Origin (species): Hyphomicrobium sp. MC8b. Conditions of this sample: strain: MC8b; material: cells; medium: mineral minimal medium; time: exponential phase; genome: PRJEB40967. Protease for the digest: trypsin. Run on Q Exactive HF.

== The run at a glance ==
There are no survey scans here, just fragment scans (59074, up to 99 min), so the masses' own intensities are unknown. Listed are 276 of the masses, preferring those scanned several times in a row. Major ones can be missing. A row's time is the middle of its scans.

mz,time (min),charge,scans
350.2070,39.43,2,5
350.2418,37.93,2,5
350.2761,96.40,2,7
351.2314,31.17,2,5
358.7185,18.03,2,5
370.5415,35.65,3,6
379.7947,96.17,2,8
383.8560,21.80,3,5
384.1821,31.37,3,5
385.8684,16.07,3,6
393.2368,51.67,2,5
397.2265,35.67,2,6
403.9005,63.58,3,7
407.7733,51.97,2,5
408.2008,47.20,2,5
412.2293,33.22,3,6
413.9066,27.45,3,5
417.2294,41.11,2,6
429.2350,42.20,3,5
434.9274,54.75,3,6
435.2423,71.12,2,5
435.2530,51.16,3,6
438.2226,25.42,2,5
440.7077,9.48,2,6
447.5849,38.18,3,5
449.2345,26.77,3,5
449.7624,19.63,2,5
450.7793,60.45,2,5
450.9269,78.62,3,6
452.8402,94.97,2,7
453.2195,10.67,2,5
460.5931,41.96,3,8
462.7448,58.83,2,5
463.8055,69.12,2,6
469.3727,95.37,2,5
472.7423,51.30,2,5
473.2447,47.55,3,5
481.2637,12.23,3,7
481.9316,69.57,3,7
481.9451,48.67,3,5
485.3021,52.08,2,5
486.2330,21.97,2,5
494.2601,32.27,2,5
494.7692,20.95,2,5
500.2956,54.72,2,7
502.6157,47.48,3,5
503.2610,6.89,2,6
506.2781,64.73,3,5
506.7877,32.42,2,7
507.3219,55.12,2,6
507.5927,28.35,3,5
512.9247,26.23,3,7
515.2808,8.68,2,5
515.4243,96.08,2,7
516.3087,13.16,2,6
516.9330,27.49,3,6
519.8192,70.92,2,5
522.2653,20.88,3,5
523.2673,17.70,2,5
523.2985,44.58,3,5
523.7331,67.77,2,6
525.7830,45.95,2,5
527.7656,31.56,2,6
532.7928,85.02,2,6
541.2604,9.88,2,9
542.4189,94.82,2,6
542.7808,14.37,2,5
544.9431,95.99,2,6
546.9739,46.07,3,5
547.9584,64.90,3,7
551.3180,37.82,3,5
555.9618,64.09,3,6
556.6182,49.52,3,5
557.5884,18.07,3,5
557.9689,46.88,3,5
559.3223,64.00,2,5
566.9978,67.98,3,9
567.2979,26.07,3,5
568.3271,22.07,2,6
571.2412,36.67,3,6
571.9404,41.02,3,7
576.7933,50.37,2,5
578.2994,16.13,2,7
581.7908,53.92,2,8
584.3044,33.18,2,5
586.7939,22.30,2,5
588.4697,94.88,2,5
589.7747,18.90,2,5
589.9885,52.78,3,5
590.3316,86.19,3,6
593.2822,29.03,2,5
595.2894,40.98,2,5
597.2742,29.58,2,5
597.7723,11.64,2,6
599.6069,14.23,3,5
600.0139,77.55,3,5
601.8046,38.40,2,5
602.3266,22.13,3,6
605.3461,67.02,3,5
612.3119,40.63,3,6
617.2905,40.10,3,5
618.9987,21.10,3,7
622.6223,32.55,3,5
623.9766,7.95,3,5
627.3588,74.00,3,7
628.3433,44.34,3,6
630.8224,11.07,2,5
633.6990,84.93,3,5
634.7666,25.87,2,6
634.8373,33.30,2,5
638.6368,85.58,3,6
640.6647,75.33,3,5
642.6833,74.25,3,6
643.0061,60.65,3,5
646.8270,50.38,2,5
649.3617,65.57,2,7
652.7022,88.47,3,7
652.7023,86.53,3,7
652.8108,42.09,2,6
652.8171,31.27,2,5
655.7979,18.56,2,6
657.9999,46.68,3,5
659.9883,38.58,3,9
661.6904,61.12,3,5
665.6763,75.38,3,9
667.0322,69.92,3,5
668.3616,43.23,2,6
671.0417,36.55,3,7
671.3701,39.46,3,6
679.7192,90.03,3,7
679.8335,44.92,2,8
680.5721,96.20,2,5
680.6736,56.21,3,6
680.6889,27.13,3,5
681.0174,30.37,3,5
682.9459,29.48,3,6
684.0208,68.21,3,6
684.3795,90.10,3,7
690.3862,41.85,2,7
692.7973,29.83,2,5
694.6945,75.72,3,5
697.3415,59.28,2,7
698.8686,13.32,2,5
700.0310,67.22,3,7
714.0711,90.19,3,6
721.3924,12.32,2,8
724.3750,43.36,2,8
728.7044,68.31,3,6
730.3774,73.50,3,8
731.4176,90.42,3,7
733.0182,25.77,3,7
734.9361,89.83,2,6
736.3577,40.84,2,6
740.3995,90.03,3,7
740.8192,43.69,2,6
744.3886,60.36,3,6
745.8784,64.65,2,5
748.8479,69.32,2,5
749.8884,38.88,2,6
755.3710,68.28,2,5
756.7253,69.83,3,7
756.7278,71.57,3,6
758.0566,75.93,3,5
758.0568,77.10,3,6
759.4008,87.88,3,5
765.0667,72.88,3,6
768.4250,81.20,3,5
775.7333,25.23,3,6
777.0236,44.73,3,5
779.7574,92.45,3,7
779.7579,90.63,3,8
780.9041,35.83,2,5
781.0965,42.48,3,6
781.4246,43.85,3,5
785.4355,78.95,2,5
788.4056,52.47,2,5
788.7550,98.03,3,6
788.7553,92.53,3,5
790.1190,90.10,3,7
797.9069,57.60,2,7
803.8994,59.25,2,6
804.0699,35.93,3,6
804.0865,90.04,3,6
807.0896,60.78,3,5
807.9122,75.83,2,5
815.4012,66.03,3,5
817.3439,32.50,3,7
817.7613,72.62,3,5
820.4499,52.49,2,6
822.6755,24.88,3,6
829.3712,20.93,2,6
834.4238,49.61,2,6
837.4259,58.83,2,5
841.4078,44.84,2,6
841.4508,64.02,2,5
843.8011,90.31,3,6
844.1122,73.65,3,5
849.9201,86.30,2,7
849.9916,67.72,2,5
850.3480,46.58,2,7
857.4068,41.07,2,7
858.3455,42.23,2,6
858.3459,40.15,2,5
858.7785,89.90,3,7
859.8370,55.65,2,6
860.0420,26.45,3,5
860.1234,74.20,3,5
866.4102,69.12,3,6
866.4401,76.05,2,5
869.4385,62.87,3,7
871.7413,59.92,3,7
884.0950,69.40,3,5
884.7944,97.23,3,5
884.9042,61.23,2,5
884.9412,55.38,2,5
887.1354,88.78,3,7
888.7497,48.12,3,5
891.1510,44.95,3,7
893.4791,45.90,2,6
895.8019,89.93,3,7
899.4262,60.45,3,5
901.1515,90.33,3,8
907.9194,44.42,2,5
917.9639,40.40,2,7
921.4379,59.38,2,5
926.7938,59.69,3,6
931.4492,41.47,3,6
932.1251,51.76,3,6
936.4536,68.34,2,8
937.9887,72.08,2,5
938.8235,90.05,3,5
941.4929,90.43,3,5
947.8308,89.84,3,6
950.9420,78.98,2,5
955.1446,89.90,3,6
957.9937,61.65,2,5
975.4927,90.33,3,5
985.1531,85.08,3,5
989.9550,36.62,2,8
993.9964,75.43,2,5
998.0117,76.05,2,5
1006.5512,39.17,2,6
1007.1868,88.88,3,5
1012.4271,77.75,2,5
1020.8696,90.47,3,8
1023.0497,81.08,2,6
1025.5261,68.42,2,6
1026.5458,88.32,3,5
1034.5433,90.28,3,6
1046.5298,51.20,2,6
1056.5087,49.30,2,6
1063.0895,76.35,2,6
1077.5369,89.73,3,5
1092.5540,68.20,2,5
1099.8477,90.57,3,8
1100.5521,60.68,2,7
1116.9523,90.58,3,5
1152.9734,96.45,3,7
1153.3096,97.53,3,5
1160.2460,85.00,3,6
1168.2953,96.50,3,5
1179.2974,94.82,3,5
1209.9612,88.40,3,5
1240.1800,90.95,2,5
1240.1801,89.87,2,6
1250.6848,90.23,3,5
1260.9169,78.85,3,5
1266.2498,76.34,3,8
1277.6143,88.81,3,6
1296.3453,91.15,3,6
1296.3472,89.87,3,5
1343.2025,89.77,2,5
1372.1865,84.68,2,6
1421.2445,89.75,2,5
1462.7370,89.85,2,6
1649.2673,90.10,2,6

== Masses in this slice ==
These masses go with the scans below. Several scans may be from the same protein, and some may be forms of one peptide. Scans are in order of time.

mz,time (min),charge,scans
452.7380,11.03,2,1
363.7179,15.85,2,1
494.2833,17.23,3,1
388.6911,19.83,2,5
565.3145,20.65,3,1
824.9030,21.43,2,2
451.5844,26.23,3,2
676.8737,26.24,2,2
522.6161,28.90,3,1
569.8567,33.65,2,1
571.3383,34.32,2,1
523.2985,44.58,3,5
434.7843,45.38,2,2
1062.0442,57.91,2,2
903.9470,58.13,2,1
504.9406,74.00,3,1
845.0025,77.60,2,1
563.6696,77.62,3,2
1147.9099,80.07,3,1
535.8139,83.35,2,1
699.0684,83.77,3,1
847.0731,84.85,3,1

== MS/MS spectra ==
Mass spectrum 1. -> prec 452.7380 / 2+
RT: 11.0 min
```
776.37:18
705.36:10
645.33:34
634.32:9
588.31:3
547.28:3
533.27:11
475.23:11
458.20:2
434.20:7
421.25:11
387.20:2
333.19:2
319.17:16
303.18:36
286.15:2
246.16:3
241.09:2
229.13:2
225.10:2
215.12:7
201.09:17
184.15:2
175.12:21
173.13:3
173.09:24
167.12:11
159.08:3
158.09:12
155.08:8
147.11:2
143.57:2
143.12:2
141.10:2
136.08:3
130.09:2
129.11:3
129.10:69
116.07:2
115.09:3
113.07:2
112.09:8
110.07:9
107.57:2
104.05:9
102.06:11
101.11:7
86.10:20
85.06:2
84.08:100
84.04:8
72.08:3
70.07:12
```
Ions assigned: 175.12 (y1 +R), 246.16 (y2 +A), 303.18 (y3 +G), 475.23 (y5 +GD), 588.31 (y6 +I), 645.33 (y7 +G), 776.37 (y8 +M), 158.09 (y1-NH3), 229.13 (y2-NH3), 286.15 (y3-NH3), 458.20 (y5-NH3), 101.11 (a1), 84.08 (imm K-NH3), 86.10 (imm L/I), 104.05 (imm M), 112.09 (imm R-NH3), 129.11 (imm R)
Candidates:
* KMGIGDGAR, almost certain
Source protein: Sulfurtransferase (SAMN04488557_2105, A0A1I7NGG5, Hyphomicrobium facile)

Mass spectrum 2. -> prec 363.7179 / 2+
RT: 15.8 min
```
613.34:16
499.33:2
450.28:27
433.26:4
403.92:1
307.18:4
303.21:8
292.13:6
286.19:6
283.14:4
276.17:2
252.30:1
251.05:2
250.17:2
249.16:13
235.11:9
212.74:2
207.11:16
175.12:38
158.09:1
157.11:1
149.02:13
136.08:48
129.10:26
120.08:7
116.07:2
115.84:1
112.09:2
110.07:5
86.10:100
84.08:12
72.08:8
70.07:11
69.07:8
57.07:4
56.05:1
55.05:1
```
Ions assigned: no ion series assigned
Candidates: no peptide assigned

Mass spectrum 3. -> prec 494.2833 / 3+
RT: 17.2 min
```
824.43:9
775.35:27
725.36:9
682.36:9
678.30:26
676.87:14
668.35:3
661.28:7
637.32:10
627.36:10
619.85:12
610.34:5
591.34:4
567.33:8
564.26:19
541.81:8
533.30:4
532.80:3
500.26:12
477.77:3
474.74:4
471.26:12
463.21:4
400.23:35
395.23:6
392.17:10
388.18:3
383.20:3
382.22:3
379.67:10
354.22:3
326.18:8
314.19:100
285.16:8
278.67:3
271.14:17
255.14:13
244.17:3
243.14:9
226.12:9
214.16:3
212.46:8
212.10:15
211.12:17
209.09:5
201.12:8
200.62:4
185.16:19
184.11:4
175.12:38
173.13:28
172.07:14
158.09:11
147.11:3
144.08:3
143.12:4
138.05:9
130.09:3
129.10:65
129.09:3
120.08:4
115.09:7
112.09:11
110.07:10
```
Ions assigned: 175.12 (y1 +R), 400.23 (y4 +PAG), 200.62 (y4++), 278.67 (y5++ +R), 627.36 (y6 +A), 314.19 (y6++), 477.77 (y9++ +LVD), 541.81 (y10++ +Q), 591.34 (y11++ +V), 619.85 (y12++ +G), 676.87 (y13++ +N), 243.14 (b2 +KN), 158.09 (y1-NH3), 382.22 (y4-H2O), 383.20 (y4-NH3), 610.34 (y6-NH3), 725.36 (y7-NH3), 824.43 (y8-NH3), 668.35 (y13-NH3++), 226.12 (b2-NH3), 255.14 (b5-H2O++), 532.80 (b10-NH3++), 144.08 (internal NG-CO), 172.07 (internal NG), 271.14 (internal NGV), 285.16 (internal GVQ), 112.09 (imm R-NH3), 533.30 (b10-NH3++ 13C)
Candidates:
* KNGVQLVDARPAGR, almost certain
Source protein: Sulfurtransferase (SAMN04488557_2105, A0A1I7NGG5, Hyphomicrobium facile)

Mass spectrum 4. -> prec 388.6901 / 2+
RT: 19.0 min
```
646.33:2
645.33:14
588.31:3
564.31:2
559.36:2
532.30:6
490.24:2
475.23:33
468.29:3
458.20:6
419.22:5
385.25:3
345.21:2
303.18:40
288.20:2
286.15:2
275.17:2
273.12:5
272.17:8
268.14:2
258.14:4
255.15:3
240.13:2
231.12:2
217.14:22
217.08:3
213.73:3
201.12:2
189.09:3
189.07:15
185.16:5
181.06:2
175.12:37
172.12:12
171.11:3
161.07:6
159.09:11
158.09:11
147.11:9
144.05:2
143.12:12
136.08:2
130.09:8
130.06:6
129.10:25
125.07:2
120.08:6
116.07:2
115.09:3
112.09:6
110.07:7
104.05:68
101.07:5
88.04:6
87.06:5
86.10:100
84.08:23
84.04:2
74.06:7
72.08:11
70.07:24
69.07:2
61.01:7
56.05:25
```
Against scan 1, the neutral mass is about 128.10 Da lighter. Recurring here: that scan's y1, y3, y5, y6 and y7.
Ions assigned: 175.12 (y1 +R), 303.18 (y3 +GA), 475.23 (y5 +GD), 588.31 (y6 +I), 645.33 (y7 +G), 189.07 (b2 +MG), 158.09 (y1-NH3), 286.15 (y3-NH3), 458.20 (y5-NH3), 161.07 (a2), 143.12 (internal GI-CO), 171.11 (internal GI), 86.10 (imm L/I), 88.04 (imm D), 104.05 (imm M), 112.09 (imm R-NH3)
Candidates:
* MGIGDGAR, more likely than not
Source protein: Sulfurtransferase (SAMN04488557_2105, A0A1I7NGG5, Hyphomicrobium facile), if the peptide is right

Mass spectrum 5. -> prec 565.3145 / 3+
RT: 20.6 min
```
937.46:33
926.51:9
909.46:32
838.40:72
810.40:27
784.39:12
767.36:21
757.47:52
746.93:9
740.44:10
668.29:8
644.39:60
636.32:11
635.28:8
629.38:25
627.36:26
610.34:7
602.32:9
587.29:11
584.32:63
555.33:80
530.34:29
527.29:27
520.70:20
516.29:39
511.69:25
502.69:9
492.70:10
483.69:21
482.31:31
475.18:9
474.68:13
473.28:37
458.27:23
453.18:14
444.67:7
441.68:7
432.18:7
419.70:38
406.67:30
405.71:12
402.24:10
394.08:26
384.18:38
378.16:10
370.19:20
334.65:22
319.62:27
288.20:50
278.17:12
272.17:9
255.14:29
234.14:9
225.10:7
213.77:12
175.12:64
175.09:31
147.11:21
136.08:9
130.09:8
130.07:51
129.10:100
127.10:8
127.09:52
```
Ions assigned: 147.11 (y1 +K), 530.34 (y5), 644.39 (y6 +N), 757.47 (y7 +L), 668.29 (b6), 334.65 (b6++), 767.36 (b7 +V), 384.18 (b7++), 838.40 (b8 +A), 419.70 (b8++), 937.46 (b9 +V), 129.10 (y1-H2O), 130.09 (y1-NH3), 627.36 (y6-NH3), 740.44 (y7-NH3), 175.09 (a2), 810.40 (a8)
Candidates:
* AMGHRDVAVLNGGLRK, highly likely
Source protein: Sulfurtransferase (SAMN04488557_2105, A0A1I7NGG5, Hyphomicrobium facile)

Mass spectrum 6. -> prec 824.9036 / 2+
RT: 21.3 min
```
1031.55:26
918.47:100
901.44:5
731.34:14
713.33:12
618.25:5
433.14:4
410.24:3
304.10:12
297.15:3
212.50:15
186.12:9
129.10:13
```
Ions assigned: no ion series assigned
Candidates: not identified

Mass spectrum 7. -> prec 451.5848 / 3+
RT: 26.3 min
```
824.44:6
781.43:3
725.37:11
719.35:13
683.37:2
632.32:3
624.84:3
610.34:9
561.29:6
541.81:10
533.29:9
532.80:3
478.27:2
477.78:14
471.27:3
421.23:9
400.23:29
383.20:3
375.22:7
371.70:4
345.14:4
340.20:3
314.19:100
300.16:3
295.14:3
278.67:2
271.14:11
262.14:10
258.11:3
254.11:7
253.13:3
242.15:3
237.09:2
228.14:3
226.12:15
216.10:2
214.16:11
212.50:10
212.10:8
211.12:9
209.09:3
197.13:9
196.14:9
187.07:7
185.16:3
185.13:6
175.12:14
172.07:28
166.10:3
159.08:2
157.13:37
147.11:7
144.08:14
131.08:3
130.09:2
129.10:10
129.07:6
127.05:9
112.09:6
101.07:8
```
Compared with scan 3, this peptide measures about 128.10 Da lighter. Recurring here: scan 3's y1, y4, y5++, y6++, y9++ and y10++.
Ions assigned: 175.12 (y1 +R), 400.23 (y4 +PAG), 278.67 (y5++ +R), 314.19 (y6++ +A), 371.70 (y7++ +D), 421.23 (y8++ +V), 477.78 (y9++ +L), 541.81 (y10++ +Q), 172.07 (b2 +NG), 271.14 (b3 +V), 383.20 (y4-NH3), 610.34 (y6-NH3), 725.37 (y7-NH3), 824.44 (y8-NH3), 532.80 (y10-H2O++), 533.29 (y10-NH3++), 253.13 (b3-H2O), 254.11 (b3-NH3), 144.08 (a2), 129.07 (internal AG), 159.08 (internal DA-CO), 187.07 (internal DA), 214.16 (internal QL-CO), 226.12 (internal PAG), 228.14 (internal AR), 242.15 (internal QL), 101.07 (imm Q), 112.09 (imm R-NH3)
Candidates:
* NGVQLVDARPAGR, almost certain
Source protein: Sulfurtransferase (SAMN04488557_2105, A0A1I7NGG5, Hyphomicrobium facile)

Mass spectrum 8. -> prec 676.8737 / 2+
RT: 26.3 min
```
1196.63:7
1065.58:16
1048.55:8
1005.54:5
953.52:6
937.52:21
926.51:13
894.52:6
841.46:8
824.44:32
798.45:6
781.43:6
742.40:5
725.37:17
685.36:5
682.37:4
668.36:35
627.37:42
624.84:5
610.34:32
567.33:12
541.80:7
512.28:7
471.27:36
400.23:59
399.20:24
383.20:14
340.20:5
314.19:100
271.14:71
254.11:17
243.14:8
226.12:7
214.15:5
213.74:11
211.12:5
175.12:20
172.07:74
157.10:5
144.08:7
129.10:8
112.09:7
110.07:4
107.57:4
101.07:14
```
The same neutral mass as scan 7, in a different charge state and at about the same time. Recurring here: scan 7's b2, b3, y1, y4, y6++ and y10++.
Ions assigned: 175.12 (y1 +R), 400.23 (y4 +PAG), 627.37 (y6 +AR), 314.19 (y6++), 742.40 (y7 +D), 841.46 (y8 +V), 541.80 (y10++ +QL), 172.07 (b2 +NG), 271.14 (b3 +V), 399.20 (b4 +Q), 512.28 (b5 +L), 953.52 (b9), 383.20 (y4-NH3), 610.34 (y6-NH3), 725.37 (y7-NH3), 824.44 (y8-NH3), 937.52 (y9-NH3), 1065.58 (y10-NH3), 254.11 (b3-NH3), 144.08 (a2), 243.14 (a3), 668.36 (prec-NH3++), 129.10 (internal GV-CO), 157.10 (internal GV), 226.12 (internal PAG), 101.07 (imm Q), 112.09 (imm R-NH3)
Candidates:
* NGVQLVDARPAGR, almost certain
Source protein: Sulfurtransferase (SAMN04488557_2105, A0A1I7NGG5, Hyphomicrobium facile)

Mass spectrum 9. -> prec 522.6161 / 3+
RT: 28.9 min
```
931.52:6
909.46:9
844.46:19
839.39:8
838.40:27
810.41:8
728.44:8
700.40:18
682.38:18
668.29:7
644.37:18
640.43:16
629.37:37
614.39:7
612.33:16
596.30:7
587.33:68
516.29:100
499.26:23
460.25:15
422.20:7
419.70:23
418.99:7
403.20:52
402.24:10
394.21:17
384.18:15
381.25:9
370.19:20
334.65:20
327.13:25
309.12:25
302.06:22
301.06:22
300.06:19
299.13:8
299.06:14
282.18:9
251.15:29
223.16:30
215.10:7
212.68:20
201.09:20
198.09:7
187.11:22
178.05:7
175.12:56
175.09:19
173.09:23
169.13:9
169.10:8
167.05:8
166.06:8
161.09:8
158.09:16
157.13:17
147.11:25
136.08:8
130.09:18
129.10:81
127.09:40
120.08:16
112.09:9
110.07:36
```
Against scan 5, this peptide measures about 128.10 Da lighter. Shared peaks include that scan's b6, b6++, b7++, b8 and b8++. Moved by the same mass: that scan's y5 to 402.24 (y4 here), y6 to 516.29 (y5 here), y7 to 629.37 (y6 here).
Ions assigned: 175.12 (y1 +R), 402.24 (y4 +GGL), 516.29 (y5 +N), 629.37 (y6 +L), 728.44 (y7 +V), 682.38 (y13++), 668.29 (b6), 334.65 (b6++), 384.18 (b7++ +V), 838.40 (b8 +A), 419.70 (b8++), 158.09 (y1-NH3), 499.26 (y5-NH3), 175.09 (a2), 810.41 (a8), 110.07 (imm H), 112.09 (imm R-NH3)
Candidates:
* AMGHRDVAVLNGGLR, almost certain
Source protein: Sulfurtransferase (SAMN04488557_2105, A0A1I7NGG5, Hyphomicrobium facile)

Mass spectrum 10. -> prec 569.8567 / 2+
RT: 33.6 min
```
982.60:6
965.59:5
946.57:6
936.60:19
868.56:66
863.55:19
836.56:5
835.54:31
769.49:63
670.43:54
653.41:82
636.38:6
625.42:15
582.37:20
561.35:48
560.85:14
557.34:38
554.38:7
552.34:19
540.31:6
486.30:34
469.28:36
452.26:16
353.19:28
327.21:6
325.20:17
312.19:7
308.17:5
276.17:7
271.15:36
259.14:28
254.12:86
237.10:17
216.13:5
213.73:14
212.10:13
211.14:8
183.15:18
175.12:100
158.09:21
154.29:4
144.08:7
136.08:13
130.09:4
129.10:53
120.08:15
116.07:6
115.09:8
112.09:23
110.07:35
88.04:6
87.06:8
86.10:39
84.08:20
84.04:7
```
Ions assigned: 175.12 (y1 +R), 276.17 (y2 +T), 486.30 (y4 +PL), 557.34 (y5 +A), 670.43 (y6 +L), 769.49 (y7 +V), 868.56 (y8 +V), 271.15 (b2 +NR), 582.37 (b5 +VVL), 653.41 (b6 +A), 327.21 (b6++), 863.55 (b8 +PL), 158.09 (y1-NH3), 259.14 (y2-NH3), 540.31 (y5-NH3), 254.12 (b2-NH3), 353.19 (b3-NH3), 452.26 (b4-NH3), 636.38 (b6-NH3), 87.06 (a1), 625.42 (a6), 560.85 (prec-H2O++), 561.35 (prec-NH3++), 183.15 (internal PL-CO), 211.14 (internal PL), 312.19 (internal PLT), 86.10 (imm L/I), 112.09 (imm R-NH3)
Candidates:
* NRVVLAPLTR, almost certain
Source protein: NADH:flavin oxidoreductase/NADH oxidase (HYPDE_36258, N0B7B5, Hyphomicrobium denitrificans)

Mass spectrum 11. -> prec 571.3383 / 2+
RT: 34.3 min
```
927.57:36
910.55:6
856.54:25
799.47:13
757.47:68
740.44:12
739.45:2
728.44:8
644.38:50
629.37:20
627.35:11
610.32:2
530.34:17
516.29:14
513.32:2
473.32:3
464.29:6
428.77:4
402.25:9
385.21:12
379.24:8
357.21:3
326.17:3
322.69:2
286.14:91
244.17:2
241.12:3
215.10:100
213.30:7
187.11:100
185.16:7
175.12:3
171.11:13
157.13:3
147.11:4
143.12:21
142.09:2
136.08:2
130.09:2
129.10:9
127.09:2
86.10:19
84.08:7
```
Against scan 5, the neutral mass is about 552.26 Da lighter. Shared peaks include that scan's y1, y5, y6 and y7. Shifted by that mass: that scan's b7 to 215.10 (b2 here), b8 to 286.14 (b3 here), b9 to 385.21 (b4 here).
Ions assigned: 147.11 (y1 +K), 473.32 (y4 +GLR), 530.34 (y5 +G), 644.38 (y6 +N), 322.69 (y6++), 757.47 (y7 +L), 379.24 (y7++), 856.54 (y8 +V), 428.77 (y8++), 927.57 (y9 +A), 464.29 (y9++), 215.10 (b2 +DV), 286.14 (b3 +A), 385.21 (b4 +V), 129.10 (y1-H2O), 130.09 (y1-NH3), 627.35 (y6-NH3), 740.44 (y7-NH3), 910.55 (y9-NH3), 187.11 (a2), 357.21 (a4), 143.12 (internal VA-CO), 171.11 (internal VA), 84.08 (imm K-NH3), 86.10 (imm L/I)
Candidates:
* DVAVLNGGLRK, almost certain
Source protein: Sulfurtransferase (SAMN04488557_2105, A0A1I7NGG5, Hyphomicrobium facile)

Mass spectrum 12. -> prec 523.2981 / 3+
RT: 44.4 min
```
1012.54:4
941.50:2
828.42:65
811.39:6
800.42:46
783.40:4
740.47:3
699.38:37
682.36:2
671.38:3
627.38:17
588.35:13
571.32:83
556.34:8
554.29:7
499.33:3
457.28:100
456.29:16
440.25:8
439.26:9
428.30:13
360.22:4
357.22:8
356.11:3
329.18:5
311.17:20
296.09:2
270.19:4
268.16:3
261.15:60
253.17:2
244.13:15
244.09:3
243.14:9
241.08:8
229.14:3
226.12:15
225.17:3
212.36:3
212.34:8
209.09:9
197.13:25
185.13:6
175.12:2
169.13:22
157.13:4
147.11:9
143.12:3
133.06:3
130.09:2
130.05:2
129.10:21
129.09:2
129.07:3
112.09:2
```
Ions assigned: no ion series assigned
Candidates: no peptide assigned

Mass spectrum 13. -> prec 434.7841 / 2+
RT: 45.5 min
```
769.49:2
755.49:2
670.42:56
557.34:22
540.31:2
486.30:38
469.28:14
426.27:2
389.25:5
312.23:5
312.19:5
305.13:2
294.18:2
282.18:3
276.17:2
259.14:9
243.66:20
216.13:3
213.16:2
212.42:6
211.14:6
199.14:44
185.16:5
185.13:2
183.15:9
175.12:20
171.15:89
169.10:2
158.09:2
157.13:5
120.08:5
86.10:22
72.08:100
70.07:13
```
Relative to scan 10, the neutral mass is about 270.15 Da lighter. Shared peaks include scan 10's y1, y2, y4, y5, y6 and y7. Moved by the same mass: that scan's b5 to 312.23 (b3 here).
Ions assigned: 175.12 (y1 +R), 276.17 (y2 +T), 389.25 (y3 +L), 486.30 (y4 +P), 243.66 (y4++), 557.34 (y5 +A), 670.42 (y6 +L), 769.49 (y7 +V), 199.14 (b2 +VV), 312.23 (b3 +L), 158.09 (y1-NH3), 259.14 (y2-NH3), 469.28 (y4-NH3), 540.31 (y5-NH3), 171.15 (a2), 426.27 (prec-NH3++), 157.13 (internal LA-CO), 169.10 (internal AP), 183.15 (internal PL-CO), 185.13 (internal LA), 185.16 (internal VL-CO), 211.14 (internal PL), 213.16 (internal VL), 282.18 (internal LAP), 294.18 (internal PLT-H2O), 312.19 (internal PLT), 70.07 (imm P), 72.08 (imm V), 86.10 (imm L/I)
Candidates:
* VVLAPLTR, almost certain
Source protein: NADH:flavin oxidoreductase/NADH oxidase (HYPDE_36258, N0B7B5, Hyphomicrobium denitrificans)

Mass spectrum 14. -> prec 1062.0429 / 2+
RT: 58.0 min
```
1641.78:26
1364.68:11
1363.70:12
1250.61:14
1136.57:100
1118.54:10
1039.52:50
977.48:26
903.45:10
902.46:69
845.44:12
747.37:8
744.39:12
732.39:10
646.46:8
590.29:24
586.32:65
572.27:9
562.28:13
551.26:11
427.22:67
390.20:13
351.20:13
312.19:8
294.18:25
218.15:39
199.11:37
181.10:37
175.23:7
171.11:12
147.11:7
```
Ions assigned: no ion series assigned
Candidates: no reliable match

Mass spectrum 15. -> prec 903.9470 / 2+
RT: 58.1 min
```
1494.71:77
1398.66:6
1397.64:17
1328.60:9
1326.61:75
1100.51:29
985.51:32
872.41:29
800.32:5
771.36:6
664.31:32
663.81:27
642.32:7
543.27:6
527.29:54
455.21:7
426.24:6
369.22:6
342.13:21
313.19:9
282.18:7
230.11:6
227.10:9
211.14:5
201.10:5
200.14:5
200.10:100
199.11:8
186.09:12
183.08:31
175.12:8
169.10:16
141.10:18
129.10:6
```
Ions assigned: 175.12 (y1 +R), 369.22 (y3 +PP), 426.24 (y4 +G), 527.29 (y5 +T), 642.32 (y6 +D), 771.36 (y7 +E), 872.41 (y8 +T), 985.51 (y9 +L), 1100.51 (y10 +D), 1326.61 (y12 +PE), 663.81 (y12++), 1397.64 (y13 +A), 1494.71 (y14 +P), 200.10 (b2 +AQ), 313.19 (b3 +L), 183.08 (b2-NH3), 141.10 (internal PA-CO), 169.10 (internal PA), 199.11 (internal PE-CO), 211.14 (internal LP), 227.10 (internal PE), 282.18 (internal LPA), 342.13 (internal PED), 455.21 (internal PEDL), 664.31 (y12++ 13C)
Candidates:
* AQLPAPEDLTEDTGPPR, almost certain
Source protein: ATP-dependent RNA helicase DeaD (SAMN04488557_3568, A0A1I7NU21, Hyphomicrobium facile)

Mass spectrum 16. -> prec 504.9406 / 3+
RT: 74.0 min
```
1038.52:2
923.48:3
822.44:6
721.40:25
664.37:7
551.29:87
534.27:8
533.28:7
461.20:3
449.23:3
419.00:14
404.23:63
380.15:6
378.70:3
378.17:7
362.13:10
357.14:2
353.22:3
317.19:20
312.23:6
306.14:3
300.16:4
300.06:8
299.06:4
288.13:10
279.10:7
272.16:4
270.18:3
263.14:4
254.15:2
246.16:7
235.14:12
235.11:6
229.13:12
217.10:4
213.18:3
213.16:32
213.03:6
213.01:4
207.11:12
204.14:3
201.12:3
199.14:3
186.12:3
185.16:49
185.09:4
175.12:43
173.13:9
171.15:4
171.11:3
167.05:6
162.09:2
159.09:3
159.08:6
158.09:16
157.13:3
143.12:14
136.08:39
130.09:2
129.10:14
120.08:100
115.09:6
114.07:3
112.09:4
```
Ions assigned: 175.12 (y1 +R), 246.16 (y2 +A), 317.19 (y3 +A), 404.23 (y4 +S), 551.29 (y5 +F), 664.37 (y6 +I), 721.40 (y7 +G), 822.44 (y8 +T), 923.48 (y9 +T), 1038.52 (y10 +D), 213.16 (b2 +IV), 312.23 (b3 +V), 158.09 (y1-NH3), 229.13 (y2-NH3), 300.16 (y3-NH3), 533.28 (y5-H2O), 534.27 (y5-NH3), 185.16 (a2), 143.12 (internal GI-CO), 159.08 (internal TG), 171.11 (internal GI), 171.15 (internal VV-CO), 199.14 (internal VV), 207.11 (internal FS-CO), 235.11 (internal FS), 235.14 (internal VY-CO), 254.15 (internal TGI-H2O), 263.14 (internal VY), 272.16 (internal TGI), 279.10 (internal YD), 288.13 (internal FSA-H2O), 306.14 (internal FSA), 362.13 (internal YDT-H2O), 378.17 (internal VYD), 380.15 (internal YDT), 112.09 (imm R-NH3), 120.08 (imm F), 136.08 (imm Y)
Candidates:
* IVVYDTTGIFSAAR, almost certain
Source protein: Sulfurtransferase (SAMN04488557_2105, A0A1I7NGG5, Hyphomicrobium facile)

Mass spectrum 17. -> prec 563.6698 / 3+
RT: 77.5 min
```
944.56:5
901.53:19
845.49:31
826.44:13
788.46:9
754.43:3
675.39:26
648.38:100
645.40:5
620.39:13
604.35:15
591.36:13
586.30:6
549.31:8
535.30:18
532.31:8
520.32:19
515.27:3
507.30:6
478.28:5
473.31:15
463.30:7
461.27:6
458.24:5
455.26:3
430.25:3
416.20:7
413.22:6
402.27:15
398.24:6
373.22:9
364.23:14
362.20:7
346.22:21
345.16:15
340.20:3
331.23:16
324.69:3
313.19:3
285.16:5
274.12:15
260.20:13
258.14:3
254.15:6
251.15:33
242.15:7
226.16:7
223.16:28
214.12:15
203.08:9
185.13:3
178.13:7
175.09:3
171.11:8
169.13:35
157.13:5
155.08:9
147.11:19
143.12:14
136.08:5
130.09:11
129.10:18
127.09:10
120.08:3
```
Ions assigned: 147.11 (y1 +K), 260.20 (y2 +L), 331.23 (y3 +A), 402.27 (y4 +A), 944.56 (y10), 251.15 (b2 +HL), 463.30 (b4 +VI), 520.32 (b5 +G), 591.36 (b6 +A), 648.38 (b7 +G), 324.69 (b7++), 373.22 (b8++ +P), 129.10 (y1-H2O), 130.09 (y1-NH3), 223.16 (a2), 620.39 (a7), 242.15 (internal IGA), 313.19 (internal GAAL)
Candidates:
* HLVIGAGPIGLAMGAALK, highly likely
Source protein: Trimethylamine monooxygenase (HYPDE_37658, N0B851, Hyphomicrobium denitrificans)

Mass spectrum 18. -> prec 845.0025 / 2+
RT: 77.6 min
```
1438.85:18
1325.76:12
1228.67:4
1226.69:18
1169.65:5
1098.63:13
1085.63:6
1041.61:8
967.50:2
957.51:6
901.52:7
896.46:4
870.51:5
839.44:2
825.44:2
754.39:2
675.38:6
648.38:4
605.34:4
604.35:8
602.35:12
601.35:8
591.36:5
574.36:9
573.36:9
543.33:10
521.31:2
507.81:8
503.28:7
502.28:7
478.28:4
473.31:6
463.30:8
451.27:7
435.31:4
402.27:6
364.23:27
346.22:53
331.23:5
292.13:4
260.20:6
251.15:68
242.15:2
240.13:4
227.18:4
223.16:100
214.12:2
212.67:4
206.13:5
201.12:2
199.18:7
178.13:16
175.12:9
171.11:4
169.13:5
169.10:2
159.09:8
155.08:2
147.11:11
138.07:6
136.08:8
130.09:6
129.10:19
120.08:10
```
Ions assigned: 147.11 (y1 +K), 260.20 (y2 +L), 331.23 (y3 +A), 402.27 (y4 +A), 1041.61 (y11), 521.31 (y11++), 1098.63 (y12 +G), 1226.69 (y14 +GA), 1325.76 (y15 +V), 1438.85 (y16 +I), 251.15 (b2 +HL), 364.23 (b3 +I), 463.30 (b4 +V), 591.36 (b6 +GA), 648.38 (b7 +G), 129.10 (y1-H2O), 130.09 (y1-NH3), 605.34 (y14-NH3++), 346.22 (b3-H2O), 573.36 (b6-H2O), 223.16 (a2), 435.31 (a4), 155.08 (internal GP), 171.11 (internal IG), 199.18 (internal LI-CO), 227.18 (internal LI), 242.15 (internal GLA)
Candidates:
* HLIVGAGPIGLAMGAALK, more likely than not

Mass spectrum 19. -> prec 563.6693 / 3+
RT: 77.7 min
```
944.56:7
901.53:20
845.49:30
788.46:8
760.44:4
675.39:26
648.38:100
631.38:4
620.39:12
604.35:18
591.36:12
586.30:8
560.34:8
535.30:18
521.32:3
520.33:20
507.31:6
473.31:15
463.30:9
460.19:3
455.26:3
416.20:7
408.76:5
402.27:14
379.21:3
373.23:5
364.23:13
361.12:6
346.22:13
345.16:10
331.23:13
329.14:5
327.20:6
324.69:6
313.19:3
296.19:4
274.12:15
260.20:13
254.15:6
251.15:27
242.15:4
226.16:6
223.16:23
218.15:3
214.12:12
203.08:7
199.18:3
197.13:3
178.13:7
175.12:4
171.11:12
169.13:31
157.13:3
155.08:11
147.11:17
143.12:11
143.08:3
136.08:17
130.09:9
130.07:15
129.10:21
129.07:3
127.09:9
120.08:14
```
The same precursor as scan 17 and at about the same time. Recurring here: scan 17's b7, b7++, b8++, y1, y2, y3, y4 and y10.
Ions assigned: 147.11 (y1 +K), 260.20 (y2 +L), 331.23 (y3 +A), 402.27 (y4 +A), 944.56 (y10), 251.15 (b2 +HL), 463.30 (b4 +VI), 520.33 (b5 +G), 591.36 (b6 +A), 296.19 (b6++), 648.38 (b7 +G), 324.69 (b7++), 373.23 (b8++ +P), 129.10 (y1-H2O), 130.09 (y1-NH3), 223.16 (a2), 620.39 (a7), 242.15 (internal IGA), 313.19 (internal GAAL)
Candidates:
* HLVIGAGPIGLAMGAALK, highly likely
Source protein: Trimethylamine monooxygenase (HYPDE_37658, N0B851, Hyphomicrobium denitrificans)

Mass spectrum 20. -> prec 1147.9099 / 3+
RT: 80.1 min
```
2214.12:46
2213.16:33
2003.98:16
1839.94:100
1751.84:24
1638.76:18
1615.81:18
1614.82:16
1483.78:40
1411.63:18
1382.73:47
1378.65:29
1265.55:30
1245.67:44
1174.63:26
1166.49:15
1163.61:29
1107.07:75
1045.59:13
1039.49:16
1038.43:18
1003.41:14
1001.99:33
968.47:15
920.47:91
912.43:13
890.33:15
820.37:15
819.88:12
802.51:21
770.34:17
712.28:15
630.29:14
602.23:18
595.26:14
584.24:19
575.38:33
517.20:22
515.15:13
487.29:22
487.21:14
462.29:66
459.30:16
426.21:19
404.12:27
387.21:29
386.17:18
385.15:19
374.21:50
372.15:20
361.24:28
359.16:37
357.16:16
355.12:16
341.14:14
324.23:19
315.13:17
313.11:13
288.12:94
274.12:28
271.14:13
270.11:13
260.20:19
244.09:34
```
Ions assigned: no ion series assigned
Candidates: no confident match

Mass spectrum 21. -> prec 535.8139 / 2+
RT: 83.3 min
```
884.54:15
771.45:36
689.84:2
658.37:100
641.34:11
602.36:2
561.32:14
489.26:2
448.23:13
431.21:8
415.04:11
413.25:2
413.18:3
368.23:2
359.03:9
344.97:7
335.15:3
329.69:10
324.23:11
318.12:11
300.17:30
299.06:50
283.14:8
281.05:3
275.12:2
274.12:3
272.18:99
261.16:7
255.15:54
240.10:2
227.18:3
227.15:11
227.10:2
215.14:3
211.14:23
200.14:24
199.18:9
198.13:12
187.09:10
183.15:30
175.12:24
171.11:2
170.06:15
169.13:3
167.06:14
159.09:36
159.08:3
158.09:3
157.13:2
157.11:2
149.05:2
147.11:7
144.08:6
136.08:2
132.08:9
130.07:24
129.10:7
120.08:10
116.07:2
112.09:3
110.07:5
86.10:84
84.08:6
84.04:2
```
Ions assigned: 175.12 (y1 +R), 335.15 (y2 +C[+57.0215]), 448.23 (y3 +L), 561.32 (y4 +L), 658.37 (y5 +P), 329.69 (y5++), 771.45 (y6 +L), 884.54 (y7 +L), 300.17 (b2 +WL), 413.25 (b3 +L), 157.11 (y1-H2O), 158.09 (y1-NH3), 318.12 (y2-NH3), 431.21 (y3-NH3), 641.34 (y5-NH3), 272.18 (a2), 183.15 (internal LP-CO), 199.18 (internal LL-CO), 211.14 (internal LP), 227.18 (internal LL), 274.12 (internal LC[+57.0215]), 324.23 (internal LLP), 86.10 (imm L/I), 112.09 (imm R-NH3), 159.09 (imm W)
Candidates:
* WLLPLLC[+57.0215]R, almost certain
Source protein: ATP-dependent RNA helicase DeaD (SAMN04488557_3568, A0A1I7NU21, Hyphomicrobium facile)

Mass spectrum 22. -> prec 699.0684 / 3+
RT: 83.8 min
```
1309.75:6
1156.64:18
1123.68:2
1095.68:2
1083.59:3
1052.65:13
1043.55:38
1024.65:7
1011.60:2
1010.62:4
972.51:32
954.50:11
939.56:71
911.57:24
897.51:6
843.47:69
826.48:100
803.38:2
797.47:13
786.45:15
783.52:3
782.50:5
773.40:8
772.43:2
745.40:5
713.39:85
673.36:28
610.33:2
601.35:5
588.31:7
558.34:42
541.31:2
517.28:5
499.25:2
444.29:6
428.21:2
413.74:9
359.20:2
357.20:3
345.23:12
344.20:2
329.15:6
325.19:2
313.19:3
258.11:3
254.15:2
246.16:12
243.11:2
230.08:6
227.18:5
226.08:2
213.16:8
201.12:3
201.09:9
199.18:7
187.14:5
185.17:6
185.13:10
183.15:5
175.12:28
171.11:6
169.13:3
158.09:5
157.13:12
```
Ions assigned: 175.12 (y1 +R), 246.16 (y2 +A), 345.23 (y3 +V), 444.29 (y4 +V), 558.34 (y5 +N), 673.36 (y6 +D), 786.45 (y7 +I), 843.47 (y8 +G), 972.51 (y9 +E), 1043.55 (y10 +A), 1156.64 (y11 +L), 171.11 (b2 +GL), 713.39 (b7), 357.20 (b7++), 826.48 (b8 +L), 413.74 (b8++), 939.56 (b9 +L), 1052.65 (b10 +L), 1123.68 (b11 +A), 1309.75 (b13 +EG), 158.09 (y1-NH3), 541.31 (y5-NH3), 954.50 (y9-H2O), 911.57 (a9), 1024.65 (a10), 1095.68 (a11), 157.13 (internal LA-CO), 185.13 (internal LA), 199.18 (internal LL-CO), 201.09 (internal AE), 201.12 (internal SI), 227.18 (internal LL), 230.08 (internal DN), 258.11 (internal AEG), 313.19 (internal NVV), 329.15 (internal DNV), 428.21 (internal DNVV)
Candidates:
* GLRASIDLLLAEGIDNVVAR, almost certain

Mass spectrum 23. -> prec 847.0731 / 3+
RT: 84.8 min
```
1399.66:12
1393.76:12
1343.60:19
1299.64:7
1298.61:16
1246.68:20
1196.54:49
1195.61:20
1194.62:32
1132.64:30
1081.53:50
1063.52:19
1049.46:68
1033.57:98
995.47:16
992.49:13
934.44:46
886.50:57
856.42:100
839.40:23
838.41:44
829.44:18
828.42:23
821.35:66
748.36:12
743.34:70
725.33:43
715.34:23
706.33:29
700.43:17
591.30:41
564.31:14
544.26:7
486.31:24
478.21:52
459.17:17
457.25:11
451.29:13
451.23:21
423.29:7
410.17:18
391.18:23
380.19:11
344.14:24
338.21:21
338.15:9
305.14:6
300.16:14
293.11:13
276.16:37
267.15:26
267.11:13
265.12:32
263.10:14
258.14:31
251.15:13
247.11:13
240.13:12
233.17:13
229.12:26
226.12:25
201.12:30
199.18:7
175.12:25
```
Ions assigned: 276.16 (y2 +EK), 391.18 (y3 +D), 478.21 (y4 +S), 591.30 (y5 +L), 706.33 (y6 +D), 821.35 (y7 +D), 934.44 (y8 +I), 1049.46 (y9 +D), 1196.54 (y10 +F), 1343.60 (y11 +F), 293.11 (b2 +EY), 743.34 (b6), 856.42 (b7 +I), 1081.53 (b10 +PGA), 1194.62 (b11 +L), 258.14 (y2-H2O), 725.33 (b6-H2O), 838.41 (b7-H2O), 992.49 (b9-H2O), 1063.52 (b10-H2O), 265.12 (a2), 828.42 (a7), 201.12 (internal LS), 226.12 (internal PGA), 229.12 (internal DI), 251.15 (internal HI), 263.10 (internal FD), 267.11 (internal EH), 338.15 (internal AEH), 344.14 (internal DID), 380.19 (internal EHI), 410.17 (internal FFD), 451.23 (internal LAEH), 459.17 (internal DIDD)
Candidates:
* EYLAEHIPGALFFDIDDLSDEK isolated at M+2, almost certain
Source protein: Sulfurtransferase (SAMN04488557_2105, A0A1I7NGG5, Hyphomicrobium facile)

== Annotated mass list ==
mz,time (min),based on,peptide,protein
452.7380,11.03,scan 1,KMGIGDGAR,Sulfurtransferase (A0A1I7NGG5)
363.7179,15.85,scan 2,unlabelled,-
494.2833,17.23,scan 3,KNGVQLVDARPAGR,Sulfurtransferase (A0A1I7NGG5)
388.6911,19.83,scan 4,MGIGDGAR (uncertain),"Sulfurtransferase (A0A1I7NGG5), if the peptide is right"
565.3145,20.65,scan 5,AMGHRDVAVLNGGLRK,Sulfurtransferase (A0A1I7NGG5)
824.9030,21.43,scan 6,unlabelled,-
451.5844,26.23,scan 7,NGVQLVDARPAGR,Sulfurtransferase (A0A1I7NGG5)
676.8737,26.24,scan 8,NGVQLVDARPAGR,Sulfurtransferase (A0A1I7NGG5)
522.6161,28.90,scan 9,AMGHRDVAVLNGGLR,Sulfurtransferase (A0A1I7NGG5)
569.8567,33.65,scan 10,NRVVLAPLTR,NADH:flavin oxidoreductase/NADH oxidase (N0B7B5)
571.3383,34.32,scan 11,DVAVLNGGLRK,Sulfurtransferase (A0A1I7NGG5)
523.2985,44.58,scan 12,unlabelled,-
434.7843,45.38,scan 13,VVLAPLTR,NADH:flavin oxidoreductase/NADH oxidase (N0B7B5)
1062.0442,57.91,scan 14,unlabelled,-
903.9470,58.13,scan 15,AQLPAPEDLTEDTGPPR,ATP-dependent RNA helicase DeaD (A0A1I7NU21)
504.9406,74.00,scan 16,IVVYDTTGIFSAAR,Sulfurtransferase (A0A1I7NGG5)
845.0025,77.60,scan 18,HLIVGAGPIGLAMGAALK (uncertain),-
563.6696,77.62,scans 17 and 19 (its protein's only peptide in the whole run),HLVIGAGPIGLAMGAALK,Trimethylamine monooxygenase (N0B851) (rests on one peptide)
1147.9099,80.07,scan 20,unlabelled,-
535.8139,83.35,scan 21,WLLPLLC[+57.0215]R,ATP-dependent RNA helicase DeaD (A0A1I7NU21)
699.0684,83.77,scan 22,GLRASIDLLLAEGIDNVVAR,-
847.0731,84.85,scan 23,EYLAEHIPGALFFDIDDLSDEK isolated at M+2,Sulfurtransferase (A0A1I7NGG5)

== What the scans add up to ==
- Scans 1, 3, 5, 7, 8, 9, 11, 16 and 23: 8 peptides of Sulfurtransferase (SAMN04488557_2105, A0A1I7NGG5, Hyphomicrobium facile). These scans cover residues 61-82, 101-123, 130-145 and 187-200 of its 305 residues. Scan 4 may belong here too.
- Scans 10 and 13: 2 peptides of NADH:flavin oxidoreductase/NADH oxidase (HYPDE_36258, N0B7B5, Hyphomicrobium denitrificans). These scans cover residues 17-26 of its 354 residues.
- Scans 15 and 21: 2 peptides of ATP-dependent RNA helicase DeaD (SAMN04488557_3568, A0A1I7NU21, Hyphomicrobium facile). These scans cover residues 425-441 and 507-514 of its 646 residues.